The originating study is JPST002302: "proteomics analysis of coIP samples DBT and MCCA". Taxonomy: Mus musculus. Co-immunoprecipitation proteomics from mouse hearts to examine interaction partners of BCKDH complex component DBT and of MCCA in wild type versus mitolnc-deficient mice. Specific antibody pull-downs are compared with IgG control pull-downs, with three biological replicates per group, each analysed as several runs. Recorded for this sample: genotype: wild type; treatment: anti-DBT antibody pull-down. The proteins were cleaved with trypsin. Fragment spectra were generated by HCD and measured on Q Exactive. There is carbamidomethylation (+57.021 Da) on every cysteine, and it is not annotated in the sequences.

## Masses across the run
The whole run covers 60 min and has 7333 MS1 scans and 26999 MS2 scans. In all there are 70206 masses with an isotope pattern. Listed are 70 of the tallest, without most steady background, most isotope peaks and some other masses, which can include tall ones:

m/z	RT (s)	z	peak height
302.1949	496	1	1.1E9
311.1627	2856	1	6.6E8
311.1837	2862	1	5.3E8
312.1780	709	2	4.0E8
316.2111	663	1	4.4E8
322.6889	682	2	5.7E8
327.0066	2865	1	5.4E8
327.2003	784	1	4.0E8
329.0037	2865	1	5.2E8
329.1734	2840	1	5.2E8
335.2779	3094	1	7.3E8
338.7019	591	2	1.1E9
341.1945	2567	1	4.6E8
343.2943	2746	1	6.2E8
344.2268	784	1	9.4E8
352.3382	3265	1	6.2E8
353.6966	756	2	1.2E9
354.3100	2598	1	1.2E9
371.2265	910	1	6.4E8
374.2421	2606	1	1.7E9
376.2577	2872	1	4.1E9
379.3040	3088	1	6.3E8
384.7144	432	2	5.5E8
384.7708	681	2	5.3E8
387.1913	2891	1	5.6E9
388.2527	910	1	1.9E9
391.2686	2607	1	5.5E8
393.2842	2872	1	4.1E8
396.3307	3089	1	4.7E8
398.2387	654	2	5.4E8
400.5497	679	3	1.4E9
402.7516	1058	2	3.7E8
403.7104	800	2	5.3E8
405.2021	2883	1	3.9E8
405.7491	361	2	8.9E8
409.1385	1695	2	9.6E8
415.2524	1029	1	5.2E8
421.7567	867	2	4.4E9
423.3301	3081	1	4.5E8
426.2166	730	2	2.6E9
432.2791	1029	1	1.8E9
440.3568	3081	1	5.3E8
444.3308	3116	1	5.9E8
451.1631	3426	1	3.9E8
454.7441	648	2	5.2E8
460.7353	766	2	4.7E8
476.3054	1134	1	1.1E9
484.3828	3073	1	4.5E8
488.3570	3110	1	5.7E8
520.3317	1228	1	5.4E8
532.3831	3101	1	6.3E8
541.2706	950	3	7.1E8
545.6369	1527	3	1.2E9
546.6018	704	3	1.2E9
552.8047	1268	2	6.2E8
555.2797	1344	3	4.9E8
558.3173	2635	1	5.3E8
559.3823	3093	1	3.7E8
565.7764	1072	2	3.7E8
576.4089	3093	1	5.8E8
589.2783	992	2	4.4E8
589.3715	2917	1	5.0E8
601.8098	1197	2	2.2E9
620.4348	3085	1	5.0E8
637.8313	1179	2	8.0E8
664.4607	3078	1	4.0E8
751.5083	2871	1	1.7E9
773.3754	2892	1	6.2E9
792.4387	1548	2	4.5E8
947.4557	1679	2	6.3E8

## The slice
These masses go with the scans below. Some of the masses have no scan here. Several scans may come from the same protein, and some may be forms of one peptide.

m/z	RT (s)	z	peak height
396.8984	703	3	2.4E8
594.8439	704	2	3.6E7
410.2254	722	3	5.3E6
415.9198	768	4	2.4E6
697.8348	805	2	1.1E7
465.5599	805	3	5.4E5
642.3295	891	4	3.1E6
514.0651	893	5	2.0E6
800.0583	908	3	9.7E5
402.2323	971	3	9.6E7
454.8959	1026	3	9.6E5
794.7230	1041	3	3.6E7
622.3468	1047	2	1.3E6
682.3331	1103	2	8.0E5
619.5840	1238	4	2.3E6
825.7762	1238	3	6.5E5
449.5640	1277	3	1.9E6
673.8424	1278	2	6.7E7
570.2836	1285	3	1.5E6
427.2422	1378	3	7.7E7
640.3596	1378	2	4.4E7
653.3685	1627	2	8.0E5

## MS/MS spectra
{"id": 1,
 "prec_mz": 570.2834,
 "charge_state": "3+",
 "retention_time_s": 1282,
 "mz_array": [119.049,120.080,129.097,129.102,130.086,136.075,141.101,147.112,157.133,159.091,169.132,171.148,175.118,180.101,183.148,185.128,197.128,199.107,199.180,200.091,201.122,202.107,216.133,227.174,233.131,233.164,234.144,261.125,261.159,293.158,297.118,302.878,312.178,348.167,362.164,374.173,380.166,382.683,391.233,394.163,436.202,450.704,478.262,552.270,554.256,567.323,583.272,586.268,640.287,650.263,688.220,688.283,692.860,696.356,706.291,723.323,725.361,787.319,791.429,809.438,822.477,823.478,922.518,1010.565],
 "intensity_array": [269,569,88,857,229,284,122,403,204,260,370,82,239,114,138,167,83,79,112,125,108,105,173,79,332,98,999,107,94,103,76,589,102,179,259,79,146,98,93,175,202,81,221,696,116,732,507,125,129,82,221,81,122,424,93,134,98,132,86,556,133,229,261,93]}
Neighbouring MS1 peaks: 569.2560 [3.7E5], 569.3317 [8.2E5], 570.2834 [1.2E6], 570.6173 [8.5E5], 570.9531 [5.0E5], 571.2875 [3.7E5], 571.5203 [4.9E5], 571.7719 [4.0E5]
Ions assigned: {"147.112": "y1", "234.144": "y2", "436.202": "y4", "583.272": "y5", "696.356": "y6", "809.438": "y7", "922.518": "y8", "261.125": "b2", "650.263": "b5", "787.319": "b6", "394.163": "b6²⁺", "450.704": "b7²⁺", "129.102": "y1-H2O", "130.086": "y1-NH3", "216.133": "y2-H2O", "791.429": "y7-H2O", "197.128": "b2-CH4SO", "723.323": "b6-CH4SO", "233.131": "a2", "380.166": "a3", "120.080": "imm. F"}
Shortlist:
#1 M[Oxidation]LM[Oxidation]NQHILIFSDSK (prob. 0.99)

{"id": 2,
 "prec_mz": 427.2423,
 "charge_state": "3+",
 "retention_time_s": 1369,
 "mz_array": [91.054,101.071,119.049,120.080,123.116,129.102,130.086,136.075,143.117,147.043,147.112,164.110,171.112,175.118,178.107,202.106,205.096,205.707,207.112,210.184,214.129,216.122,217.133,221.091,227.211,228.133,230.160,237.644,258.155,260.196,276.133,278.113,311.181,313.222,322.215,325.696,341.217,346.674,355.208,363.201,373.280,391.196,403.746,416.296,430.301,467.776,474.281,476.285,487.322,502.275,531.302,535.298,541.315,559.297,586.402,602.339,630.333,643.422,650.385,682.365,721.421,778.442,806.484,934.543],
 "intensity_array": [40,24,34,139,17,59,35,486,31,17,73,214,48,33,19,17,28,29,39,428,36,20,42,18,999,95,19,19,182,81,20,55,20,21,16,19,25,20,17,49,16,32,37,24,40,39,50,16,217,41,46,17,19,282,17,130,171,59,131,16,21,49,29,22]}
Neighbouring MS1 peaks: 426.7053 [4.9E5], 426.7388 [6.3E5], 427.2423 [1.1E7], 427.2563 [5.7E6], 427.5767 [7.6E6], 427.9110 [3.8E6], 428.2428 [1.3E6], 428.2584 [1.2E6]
Ions assigned: {"147.112": "y1", "260.196": "y2", "373.280": "y3", "430.301": "y4", "487.322": "y5", "650.385": "y6", "325.696": "y6²⁺", "721.421": "y7", "778.442": "y8", "258.155": "b2", "355.208": "b3", "178.107": "b3²⁺", "502.275": "b4", "559.297": "b5", "630.333": "b6", "129.102": "y1-H2O", "130.086": "y1-NH3", "230.160": "a2", "474.281": "a4", "531.302": "a5", "602.339": "a6", "228.133": "int GGL", "276.133": "int FGA", "278.113": "int YGG", "341.217": "int GGLL", "391.196": "int YGGL", "120.080": "imm. F", "136.075": "imm. Y"}
Shortlist:
#1 RTPFGAYGGLLK (prob. 0.99)

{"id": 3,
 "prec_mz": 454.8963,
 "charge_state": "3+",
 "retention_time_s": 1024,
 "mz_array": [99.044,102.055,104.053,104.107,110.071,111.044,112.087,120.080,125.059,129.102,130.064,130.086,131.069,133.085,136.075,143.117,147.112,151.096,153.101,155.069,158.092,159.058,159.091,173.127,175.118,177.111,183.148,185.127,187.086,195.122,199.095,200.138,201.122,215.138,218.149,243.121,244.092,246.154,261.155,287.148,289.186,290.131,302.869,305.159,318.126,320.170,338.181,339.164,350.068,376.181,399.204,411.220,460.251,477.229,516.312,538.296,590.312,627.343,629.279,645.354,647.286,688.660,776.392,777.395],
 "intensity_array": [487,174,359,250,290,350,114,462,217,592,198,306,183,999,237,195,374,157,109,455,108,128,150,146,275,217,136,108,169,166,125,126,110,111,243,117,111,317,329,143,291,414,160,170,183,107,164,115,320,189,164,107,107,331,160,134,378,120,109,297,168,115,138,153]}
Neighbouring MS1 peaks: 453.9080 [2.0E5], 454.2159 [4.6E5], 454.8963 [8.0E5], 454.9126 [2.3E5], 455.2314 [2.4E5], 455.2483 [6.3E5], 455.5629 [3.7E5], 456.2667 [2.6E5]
Ions assigned: {"147.112": "y1", "218.149": "y2", "289.186": "y3", "516.312": "y5", "645.354": "y6", "399.204": "b4", "647.286": "b6", "129.102": "y1-H2O", "130.086": "y1-NH3", "200.138": "y2-H2O", "201.122": "y2-NH3", "627.343": "y6-H2O", "629.279": "b6-H2O", "183.148": "a2", "102.055": "imm. E", "104.053": "imm. M"}
Shortlist:
#1 LPMGM[Oxidation]TAENLAAK (prob. 0.70)
#2 LPM[Oxidation]GMTAENLAAK (prob. 0.30)

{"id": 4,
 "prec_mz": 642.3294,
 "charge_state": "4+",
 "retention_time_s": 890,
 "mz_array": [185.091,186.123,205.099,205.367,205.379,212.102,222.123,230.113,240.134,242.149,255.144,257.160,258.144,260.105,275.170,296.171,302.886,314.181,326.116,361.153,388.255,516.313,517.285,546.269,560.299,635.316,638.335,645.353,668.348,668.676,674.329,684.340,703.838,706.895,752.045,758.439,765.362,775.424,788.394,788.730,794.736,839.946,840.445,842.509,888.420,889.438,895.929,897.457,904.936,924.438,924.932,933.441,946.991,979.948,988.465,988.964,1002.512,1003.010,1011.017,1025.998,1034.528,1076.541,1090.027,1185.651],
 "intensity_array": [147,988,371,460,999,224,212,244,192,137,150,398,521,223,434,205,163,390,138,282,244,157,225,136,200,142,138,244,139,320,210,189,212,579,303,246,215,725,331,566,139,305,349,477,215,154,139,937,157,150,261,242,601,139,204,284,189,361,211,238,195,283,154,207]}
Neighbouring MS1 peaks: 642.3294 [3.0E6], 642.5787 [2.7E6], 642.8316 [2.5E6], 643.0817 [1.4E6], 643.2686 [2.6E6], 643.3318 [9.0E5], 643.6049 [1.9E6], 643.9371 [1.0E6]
Ions assigned: {"275.170": "y2", "388.255": "y3", "516.313": "y4", "645.353": "y5", "758.439": "y6", "1185.651": "y10", "706.895": "y12²⁺", "775.424": "y13²⁺", "517.285": "y13³⁺", "839.946": "y14²⁺", "560.299": "y14³⁺", "897.457": "y15²⁺", "946.991": "y16²⁺", "1011.017": "y17²⁺", "1076.541": "y18²⁺", "186.123": "b2", "314.181": "b3", "546.269": "b5", "674.329": "b6", "888.420": "b8", "904.936": "b16²⁺", "1025.998": "b18²⁺", "684.340": "b18³⁺", "1090.027": "b19²⁺", "257.160": "y2-H2O", "258.144": "y2-NH3", "1002.512": "y17-NH3²⁺", "296.171": "b3-H2O", "895.929": "b16-H2O²⁺", "212.102": "int QT-H2O", "230.113": "int QT", "242.149": "int QL", "260.105": "int MQ", "361.153": "int QTM", "840.445": "y14²⁺ iso1", "1003.010": "y17-NH3²⁺ iso1"}
Shortlist:
#1 GKQTMQVDEHARPQTTLEQLQK (prob. 0.99)

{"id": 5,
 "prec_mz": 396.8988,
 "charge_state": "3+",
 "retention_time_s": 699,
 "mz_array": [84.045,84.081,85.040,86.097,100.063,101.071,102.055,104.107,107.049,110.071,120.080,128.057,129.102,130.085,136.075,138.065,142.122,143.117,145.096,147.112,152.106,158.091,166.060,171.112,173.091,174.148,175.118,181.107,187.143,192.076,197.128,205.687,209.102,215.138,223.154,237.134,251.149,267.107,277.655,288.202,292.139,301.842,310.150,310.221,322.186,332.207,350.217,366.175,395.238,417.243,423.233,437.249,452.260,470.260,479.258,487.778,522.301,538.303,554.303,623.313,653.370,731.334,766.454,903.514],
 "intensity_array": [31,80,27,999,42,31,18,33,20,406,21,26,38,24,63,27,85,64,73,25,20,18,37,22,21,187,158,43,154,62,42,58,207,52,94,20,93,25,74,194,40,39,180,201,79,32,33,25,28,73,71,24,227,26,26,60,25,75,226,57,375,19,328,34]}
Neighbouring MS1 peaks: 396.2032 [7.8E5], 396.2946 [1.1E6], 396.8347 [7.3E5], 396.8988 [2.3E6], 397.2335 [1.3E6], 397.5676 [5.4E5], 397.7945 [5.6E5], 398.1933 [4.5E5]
Ions assigned: {"175.118": "y1", "288.202": "y2", "417.243": "y3", "554.303": "y4", "277.655": "y4²⁺", "653.370": "y5", "766.454": "y6", "903.514": "y7", "452.260": "y7²⁺", "301.842": "y7³⁺", "487.778": "y8²⁺", "538.303": "y9²⁺", "215.138": "b2", "423.233": "b4", "158.091": "y1-NH3", "197.128": "b2-H2O", "187.143": "a2", "395.238": "a4", "145.096": "int TA-CO", "173.091": "int TA", "181.107": "int AH-CO", "209.102": "int AH", "223.154": "int HL-CO", "237.134": "int VH", "251.149": "int HL", "267.107": "int HE", "292.139": "int TAH-H2O", "310.150": "int TAH", "322.186": "int AHL", "350.217": "int HLV", "366.175": "int VHE", "479.258": "int LVHE", "84.045": "imm. E-H2O", "86.097": "imm. L/I", "102.055": "imm. E", "110.071": "imm. H"}
Shortlist:
#1 ITAHLVHELR (prob. 0.99)

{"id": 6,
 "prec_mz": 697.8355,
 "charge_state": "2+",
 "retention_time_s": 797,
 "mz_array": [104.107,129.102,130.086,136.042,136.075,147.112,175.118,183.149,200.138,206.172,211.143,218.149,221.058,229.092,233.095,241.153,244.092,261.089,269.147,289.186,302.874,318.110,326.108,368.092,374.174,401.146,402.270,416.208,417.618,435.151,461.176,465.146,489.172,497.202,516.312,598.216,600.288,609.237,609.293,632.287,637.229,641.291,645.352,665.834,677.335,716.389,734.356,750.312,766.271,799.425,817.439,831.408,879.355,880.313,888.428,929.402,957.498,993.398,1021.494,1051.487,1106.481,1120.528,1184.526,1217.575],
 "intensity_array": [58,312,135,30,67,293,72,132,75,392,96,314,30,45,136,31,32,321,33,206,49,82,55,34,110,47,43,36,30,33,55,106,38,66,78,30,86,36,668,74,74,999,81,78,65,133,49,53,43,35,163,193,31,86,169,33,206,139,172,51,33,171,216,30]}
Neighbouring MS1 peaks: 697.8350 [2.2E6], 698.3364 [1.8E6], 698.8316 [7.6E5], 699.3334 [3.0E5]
Ions assigned: {"147.112": "y1", "218.149": "y2", "289.186": "y3", "402.270": "y4", "516.312": "y5", "645.352": "y6", "716.389": "y7", "817.439": "y8", "1021.494": "y10", "1184.526": "y11", "641.291": "y12²⁺", "211.143": "b2", "374.174": "b3", "750.312": "b7", "879.355": "b8", "993.398": "b9", "1106.481": "b10", "129.102": "y1-H2O", "130.086": "y1-NH3", "200.138": "y2-H2O", "799.425": "y8-H2O", "957.498": "y10-CH4SO", "1120.528": "y11-CH4SO", "1217.575": "y12-CH4SO", "609.293": "y12-CH4SO²⁺", "632.287": "y12-H2O²⁺", "929.402": "b9-CH4SO", "183.149": "a2", "665.834": "prec-CH4SO²⁺", "221.058": "int M[Dioxidation]G", "233.095": "int PM[Dioxidation]-CO", "244.092": "int EN", "261.089": "int PM[Dioxidation]", "318.110": "int PM[Dioxidation]G", "368.092": "int M[Dioxidation]GM[Oxidation]", "465.146": "int PM[Dioxidation]GM[Oxidation]", "637.229": "int PM[Dioxidation]GM[Oxidation]TA"}
Shortlist:
#1 LPM[Dioxidation]GM[Oxidation]TAENLAAK (prob. 0.90)

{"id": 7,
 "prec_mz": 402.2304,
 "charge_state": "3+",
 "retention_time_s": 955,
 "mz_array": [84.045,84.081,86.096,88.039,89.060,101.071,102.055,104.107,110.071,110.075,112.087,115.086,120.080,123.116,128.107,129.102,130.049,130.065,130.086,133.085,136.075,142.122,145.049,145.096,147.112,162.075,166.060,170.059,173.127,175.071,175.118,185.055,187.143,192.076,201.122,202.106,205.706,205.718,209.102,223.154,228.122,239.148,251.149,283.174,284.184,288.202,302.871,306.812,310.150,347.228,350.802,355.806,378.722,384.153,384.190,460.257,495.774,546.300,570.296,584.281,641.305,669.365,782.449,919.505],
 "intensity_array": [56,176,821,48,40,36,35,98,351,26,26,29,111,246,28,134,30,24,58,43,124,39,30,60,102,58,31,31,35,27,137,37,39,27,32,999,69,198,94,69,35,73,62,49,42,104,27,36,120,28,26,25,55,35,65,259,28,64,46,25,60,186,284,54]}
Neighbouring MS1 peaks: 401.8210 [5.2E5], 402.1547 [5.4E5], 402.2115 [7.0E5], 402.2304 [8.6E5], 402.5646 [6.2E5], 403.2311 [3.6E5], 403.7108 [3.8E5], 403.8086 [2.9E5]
Compared with scan 5, the neutral mass is about 15.99 Da heavier. Recurring here: that scan's y1 and y2. Moved by the same mass, divided by the ion's charge: scan 5's y4 to 570.296, y5 to 669.365, y6 to 782.449, y7 to 919.505, y7²⁺ to 460.257.
Ions assigned: {"175.118": "y1", "288.202": "y2", "570.296": "y4", "669.365": "y5", "782.449": "y6", "919.505": "y7", "460.257": "y7²⁺", "495.774": "y8²⁺", "546.300": "y9²⁺", "187.143": "a2", "310.150": "int TAH", "84.045": "imm. E-H2O", "86.096": "imm. L/I", "102.055": "imm. E", "110.071": "imm. H", "112.087": "imm. R-NH3"}
Shortlist:
#1 ITAHLVH[Oxidation]ELR (prob. 0.75)
#2 another sequence or form (prob. 0.25)

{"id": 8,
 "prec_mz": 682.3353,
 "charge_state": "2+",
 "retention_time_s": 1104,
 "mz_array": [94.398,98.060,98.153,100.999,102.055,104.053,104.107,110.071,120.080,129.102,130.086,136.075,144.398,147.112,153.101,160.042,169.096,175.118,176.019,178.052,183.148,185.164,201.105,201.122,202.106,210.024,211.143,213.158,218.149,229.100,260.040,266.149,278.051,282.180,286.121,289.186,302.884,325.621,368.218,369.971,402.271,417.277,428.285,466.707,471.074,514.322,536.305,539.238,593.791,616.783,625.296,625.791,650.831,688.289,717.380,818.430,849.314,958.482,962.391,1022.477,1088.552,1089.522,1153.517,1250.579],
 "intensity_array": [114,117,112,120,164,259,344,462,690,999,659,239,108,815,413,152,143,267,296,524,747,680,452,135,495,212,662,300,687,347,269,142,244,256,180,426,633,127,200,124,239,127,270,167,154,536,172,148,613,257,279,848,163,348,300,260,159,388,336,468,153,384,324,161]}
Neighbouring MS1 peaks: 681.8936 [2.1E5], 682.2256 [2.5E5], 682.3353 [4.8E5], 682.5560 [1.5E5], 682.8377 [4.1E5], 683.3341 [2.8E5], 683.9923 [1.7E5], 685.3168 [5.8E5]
Against scan 6, this peptide measures about 31.00 Da lighter. Recurring here: scan 6's b2, y1, y2, y3 and y4. Moved by the same mass, divided by the ion's charge: that scan's b9 to 962.391, y11 to 1153.517, y12²⁺ to 625.791.
Ions assigned: {"147.112": "y1", "218.149": "y2", "289.186": "y3", "402.271": "y4", "717.380": "y7", "818.430": "y8", "1022.477": "y10", "1153.517": "y11", "1250.579": "y12", "625.791": "y12²⁺", "211.143": "b2", "962.391": "b9", "129.102": "y1-H2O", "130.086": "y1-NH3", "201.122": "y2-NH3", "958.482": "y10-CH4SO", "1089.522": "y11-CH4SO", "593.791": "y12-CH4SO²⁺", "616.783": "y12-H2O²⁺", "183.148": "a2", "286.121": "int PMG", "102.055": "imm. E", "104.053": "imm. M"}
Shortlist:
#1 LPMGM[Oxidation]TAEN[Deamidated]LAAK (prob. 0.95)

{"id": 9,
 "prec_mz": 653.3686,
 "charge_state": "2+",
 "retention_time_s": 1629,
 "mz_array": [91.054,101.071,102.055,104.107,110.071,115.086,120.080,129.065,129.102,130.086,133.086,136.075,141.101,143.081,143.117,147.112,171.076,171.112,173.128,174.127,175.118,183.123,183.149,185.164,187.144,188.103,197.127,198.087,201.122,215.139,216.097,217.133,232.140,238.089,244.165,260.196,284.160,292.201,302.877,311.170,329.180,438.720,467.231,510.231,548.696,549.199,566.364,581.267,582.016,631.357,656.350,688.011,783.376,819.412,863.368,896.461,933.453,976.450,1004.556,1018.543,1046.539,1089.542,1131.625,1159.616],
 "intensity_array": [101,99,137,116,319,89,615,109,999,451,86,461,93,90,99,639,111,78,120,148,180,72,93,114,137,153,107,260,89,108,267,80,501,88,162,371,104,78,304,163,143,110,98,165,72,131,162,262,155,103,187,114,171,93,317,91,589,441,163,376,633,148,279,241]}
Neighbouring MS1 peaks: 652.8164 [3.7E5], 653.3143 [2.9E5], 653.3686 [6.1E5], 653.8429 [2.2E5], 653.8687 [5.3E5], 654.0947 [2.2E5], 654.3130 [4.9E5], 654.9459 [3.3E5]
Relative to scan 2, this peptide measures about 26.02 Da heavier. Recurring here: scan 2's y1 and y2. Shifted by that mass: scan 2's b6 to 656.350.
Ions assigned: {"147.112": "y1", "260.196": "y2", "183.123": "b1", "656.350": "b6", "819.412": "b7", "438.720": "b8²⁺", "933.453": "b9", "467.231": "b9²⁺", "1046.539": "b10", "1159.616": "b11", "129.102": "y1-H2O", "130.086": "y1-NH3", "1018.543": "a10", "1131.625": "a11", "120.080": "imm. F", "136.075": "imm. Y"}
Shortlist:
#1 [Delta:H(2)C(2)]-RTPFGAYGGLLK (prob. 0.65)
#2 another sequence or form (prob. 0.35)

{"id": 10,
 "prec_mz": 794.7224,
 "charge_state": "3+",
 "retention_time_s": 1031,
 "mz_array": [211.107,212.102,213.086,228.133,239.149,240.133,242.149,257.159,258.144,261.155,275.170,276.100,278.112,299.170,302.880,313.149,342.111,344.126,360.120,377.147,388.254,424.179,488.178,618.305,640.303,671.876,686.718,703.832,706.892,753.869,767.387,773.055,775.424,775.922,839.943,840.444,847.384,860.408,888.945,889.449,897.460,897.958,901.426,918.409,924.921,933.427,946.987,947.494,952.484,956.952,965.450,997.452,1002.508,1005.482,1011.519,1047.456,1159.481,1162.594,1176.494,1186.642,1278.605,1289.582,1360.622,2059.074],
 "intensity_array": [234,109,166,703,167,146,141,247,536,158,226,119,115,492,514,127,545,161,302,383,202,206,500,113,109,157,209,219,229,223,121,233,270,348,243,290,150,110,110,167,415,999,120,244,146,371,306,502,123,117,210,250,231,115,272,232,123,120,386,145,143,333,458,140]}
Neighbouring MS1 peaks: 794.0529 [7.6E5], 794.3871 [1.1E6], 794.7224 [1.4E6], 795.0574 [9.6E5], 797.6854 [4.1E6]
Ions assigned: {"275.170": "y2", "388.254": "y3", "1186.642": "y10", "671.876": "y11²⁺", "775.922": "y13²⁺", "840.444": "y14²⁺", "897.958": "y15²⁺", "947.494": "y16²⁺", "1011.519": "y17²⁺", "258.144": "y2-NH3", "888.945": "y15-H2O²⁺", "889.449": "y15-NH3²⁺", "1002.508": "y17-H2O²⁺", "212.102": "b2-H2O", "213.086": "b2-NH3", "344.126": "b3-NH3", "860.408": "b15-NH3²⁺", "924.921": "b16-NH3²⁺"}
Shortlist:
#1 QTMQVDEHARPQTTLEQ[Deamidated]LQK (prob. 0.55)
#2 QTMQVDEHARPQ[Deamidated]TTLEQLQK (prob. 0.40)

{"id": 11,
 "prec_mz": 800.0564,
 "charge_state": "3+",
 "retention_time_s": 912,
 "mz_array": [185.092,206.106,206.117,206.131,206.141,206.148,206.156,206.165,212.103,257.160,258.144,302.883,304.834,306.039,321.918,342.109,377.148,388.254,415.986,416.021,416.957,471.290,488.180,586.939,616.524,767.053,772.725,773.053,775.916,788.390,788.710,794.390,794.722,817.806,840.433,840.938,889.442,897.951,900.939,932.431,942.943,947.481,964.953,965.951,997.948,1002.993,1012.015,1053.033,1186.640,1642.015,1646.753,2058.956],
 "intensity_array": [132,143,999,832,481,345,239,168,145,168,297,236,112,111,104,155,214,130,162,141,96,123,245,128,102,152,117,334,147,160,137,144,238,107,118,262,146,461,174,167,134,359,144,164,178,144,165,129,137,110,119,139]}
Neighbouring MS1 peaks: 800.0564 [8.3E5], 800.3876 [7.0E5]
Ions assigned: {"388.254": "y3", "1186.640": "y10", "775.916": "y13²⁺", "840.433": "y14²⁺", "897.951": "y15²⁺", "947.481": "y16²⁺", "377.148": "b3", "257.160": "y2-H2O", "258.144": "y2-NH3", "889.442": "y15-NH3²⁺", "1002.993": "y17-NH3²⁺", "212.103": "b2-H2O", "488.180": "b4-NH3", "932.431": "b16-H2O²⁺", "794.390": "prec-NH3³⁺", "794.722": "prec-NH3³⁺ iso1"}
Shortlist:
#1 QTM[Oxidation]QVDEHARPQTTLEQ[Deamidated]LQK (prob. 0.45)
#2 QTM[Oxidation]QVDEHARPQ[Deamidated]TTLEQLQK (prob. 0.40)
#3 another sequence or form (prob. 0.15)

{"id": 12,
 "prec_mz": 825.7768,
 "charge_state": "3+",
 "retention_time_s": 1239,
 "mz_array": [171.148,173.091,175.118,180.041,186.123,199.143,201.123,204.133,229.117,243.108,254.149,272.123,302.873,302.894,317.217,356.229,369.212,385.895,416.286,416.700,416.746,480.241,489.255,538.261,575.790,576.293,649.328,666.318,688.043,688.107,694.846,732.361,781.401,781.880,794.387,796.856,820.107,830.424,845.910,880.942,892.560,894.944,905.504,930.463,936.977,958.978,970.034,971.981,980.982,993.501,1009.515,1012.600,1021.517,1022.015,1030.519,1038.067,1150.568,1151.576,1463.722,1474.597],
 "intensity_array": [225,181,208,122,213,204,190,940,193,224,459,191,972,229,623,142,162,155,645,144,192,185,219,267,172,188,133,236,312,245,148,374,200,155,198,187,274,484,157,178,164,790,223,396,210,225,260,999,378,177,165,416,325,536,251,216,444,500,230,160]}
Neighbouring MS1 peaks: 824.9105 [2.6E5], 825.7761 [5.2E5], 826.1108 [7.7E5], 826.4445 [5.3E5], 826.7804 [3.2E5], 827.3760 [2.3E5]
Ions assigned: {"204.133": "y2", "317.217": "y3", "416.286": "y4", "1012.600": "y10", "905.504": "y17²⁺", "1038.067": "y19²⁺", "173.091": "b2", "538.261": "b5", "666.318": "b6", "1463.722": "b13", "732.361": "b13²⁺", "830.424": "b15²⁺", "894.944": "b16²⁺", "930.463": "b17²⁺", "980.982": "b18²⁺", "1030.519": "b19²⁺", "186.123": "y2-H2O", "254.149": "b3-H2O", "971.981": "b18-H2O²⁺", "1021.517": "b19-H2O²⁺", "1022.015": "b19-NH3²⁺", "820.107": "prec-NH3³⁺", "171.148": "int VV-CO", "199.143": "int VV", "201.123": "int TV", "229.117": "int VE"}
Shortlist:
#1 ATVEHQENRPSLTPVEATVVLGK (prob. 0.99)

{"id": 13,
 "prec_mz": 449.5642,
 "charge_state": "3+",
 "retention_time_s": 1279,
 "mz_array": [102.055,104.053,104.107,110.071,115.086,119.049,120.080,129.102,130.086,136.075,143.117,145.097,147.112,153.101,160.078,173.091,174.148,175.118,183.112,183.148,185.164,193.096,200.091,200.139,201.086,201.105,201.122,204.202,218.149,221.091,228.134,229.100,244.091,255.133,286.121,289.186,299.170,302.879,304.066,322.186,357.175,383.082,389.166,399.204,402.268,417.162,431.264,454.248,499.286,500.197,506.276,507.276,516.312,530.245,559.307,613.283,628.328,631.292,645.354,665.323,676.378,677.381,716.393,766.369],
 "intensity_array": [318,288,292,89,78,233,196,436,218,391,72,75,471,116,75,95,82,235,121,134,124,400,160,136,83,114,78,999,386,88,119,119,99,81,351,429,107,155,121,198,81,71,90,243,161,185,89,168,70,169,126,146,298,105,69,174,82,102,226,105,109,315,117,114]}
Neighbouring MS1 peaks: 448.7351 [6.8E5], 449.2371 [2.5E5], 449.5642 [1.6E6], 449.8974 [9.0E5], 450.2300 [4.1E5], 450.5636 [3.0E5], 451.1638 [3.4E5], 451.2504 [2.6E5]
Relative to scan 8, this peptide measures about 16.99 Da lighter. Recurring here: scan 8's y1, y2, y3 and y4.
Ions assigned: {"147.112": "y1", "218.149": "y2", "289.186": "y3", "145.097": "y3²⁺", "402.268": "y4", "516.312": "y5", "645.354": "y6", "716.393": "y7", "399.204": "b4", "530.245": "b5", "631.292": "b6", "129.102": "y1-H2O", "130.086": "y1-NH3", "200.139": "y2-H2O", "201.122": "y2-NH3", "499.286": "y5-NH3", "628.328": "y6-NH3", "613.283": "b6-H2O", "183.148": "a2", "286.121": "int PMG", "299.170": "int NLA", "357.175": "int ENL", "417.162": "int PMGM", "102.055": "imm. E", "104.053": "imm. M"}
Shortlist:
#1 LPMGMTAENLAAK (prob. 0.99)

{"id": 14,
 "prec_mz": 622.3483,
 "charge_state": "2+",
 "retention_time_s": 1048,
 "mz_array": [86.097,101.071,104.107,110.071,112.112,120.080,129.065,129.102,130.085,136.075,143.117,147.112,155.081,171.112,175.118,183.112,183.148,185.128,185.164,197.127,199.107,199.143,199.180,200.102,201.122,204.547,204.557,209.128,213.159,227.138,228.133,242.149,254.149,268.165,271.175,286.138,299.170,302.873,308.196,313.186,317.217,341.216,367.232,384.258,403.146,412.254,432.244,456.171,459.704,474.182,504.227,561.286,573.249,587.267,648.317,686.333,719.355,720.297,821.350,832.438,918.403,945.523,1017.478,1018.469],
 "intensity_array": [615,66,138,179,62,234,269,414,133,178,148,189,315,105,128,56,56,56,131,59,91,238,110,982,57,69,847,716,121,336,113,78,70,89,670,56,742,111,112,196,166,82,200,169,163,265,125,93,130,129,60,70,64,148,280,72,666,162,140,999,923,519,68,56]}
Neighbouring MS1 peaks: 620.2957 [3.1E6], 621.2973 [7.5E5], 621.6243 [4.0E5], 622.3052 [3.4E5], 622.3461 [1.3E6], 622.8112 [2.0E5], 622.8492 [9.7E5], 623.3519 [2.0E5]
Ions assigned: {"147.112": "y1", "317.217": "y3", "432.244": "y4", "561.286": "y5", "648.317": "y6", "719.355": "y7", "832.438": "y8", "945.523": "y9", "129.065": "b2", "200.102": "b3", "299.170": "b4", "412.254": "b5", "129.102": "y1-H2O", "130.085": "y1-NH3", "101.071": "a2", "271.175": "a4", "384.258": "a5", "143.117": "int AV-CO", "171.112": "int AV", "185.128": "int IA", "185.164": "int VI-CO", "213.159": "int VI", "228.133": "int GAV", "286.138": "int DAV", "341.216": "int GAVI", "403.146": "int ASED", "86.097": "imm. L/I"}
Shortlist:
#1 AGAVIIASEDAVK (prob. 0.99)

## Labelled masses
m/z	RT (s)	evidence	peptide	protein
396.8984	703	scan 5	ITAHLVHELR	Acaa2
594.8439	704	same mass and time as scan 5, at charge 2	ITAHLVHELR	Acaa2
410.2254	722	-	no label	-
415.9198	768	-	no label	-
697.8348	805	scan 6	LPM[Dioxidation]GM[Oxidation]TAENLAAK	Acaa2
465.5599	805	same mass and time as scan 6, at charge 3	LPM[Dioxidation]GM[Oxidation]TAENLAAK	Acaa2
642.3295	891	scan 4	GKQTMQVDEHARPQTTLEQLQK	Acaa2
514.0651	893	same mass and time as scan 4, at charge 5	GKQTMQVDEHARPQTTLEQLQK	Acaa2
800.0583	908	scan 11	QTM[Oxidation]QVDEHARPQTTLEQ[Deamidated]LQK (site uncertain)	Acaa2
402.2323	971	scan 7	ITAHLVH[Oxidation]ELR (uncertain)	Acaa2, if the peptide is right
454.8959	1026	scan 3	LPMGM[Oxidation]TAENLAAK (site uncertain)	Acaa2
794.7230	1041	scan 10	QTMQVDEHARPQTTLEQ[Deamidated]LQK (site uncertain)	Acaa2
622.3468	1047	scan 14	AGAVIIASEDAVK	Acaa2
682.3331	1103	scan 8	LPMGM[Oxidation]TAEN[Deamidated]LAAK	Acaa2
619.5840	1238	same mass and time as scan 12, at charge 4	ATVEHQENRPSLTPVEATVVLGK	Pdk4
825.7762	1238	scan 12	ATVEHQENRPSLTPVEATVVLGK	Pdk4
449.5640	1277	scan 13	LPMGMTAENLAAK	Acaa2
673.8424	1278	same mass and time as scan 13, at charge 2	LPMGMTAENLAAK	Acaa2
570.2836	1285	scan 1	M[Oxidation]LM[Oxidation]NQHILIFSDSK	Pdk4
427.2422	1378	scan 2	RTPFGAYGGLLK	Acaa2
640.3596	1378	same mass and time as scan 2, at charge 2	RTPFGAYGGLLK	Acaa2
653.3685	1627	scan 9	[Delta:H(2)C(2)]-RTPFGAYGGLLK (uncertain)	Acaa2, if the peptide is right

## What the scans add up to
- Scans 1 and 12: 2 peptides of [Pyruvate dehydrogenase (acetyl-transferring)] kinase isozyme 4, mitochondrial (Pdk4, O70571). These scans cover residues 171-184 and 262-284 of its 412 residues.
- Scans 2, 3, 4, 5, 6, 8, 10, 11, 13 and 14: 6 peptides of 3-ketoacyl-CoA thiolase, mitochondrial (Acaa2, Q8BWT1). These scans cover residues 14-25, 159-171, 213-234, 257-269 and 361-370 of its 397 residues. Scans 7 and 9 may belong here too.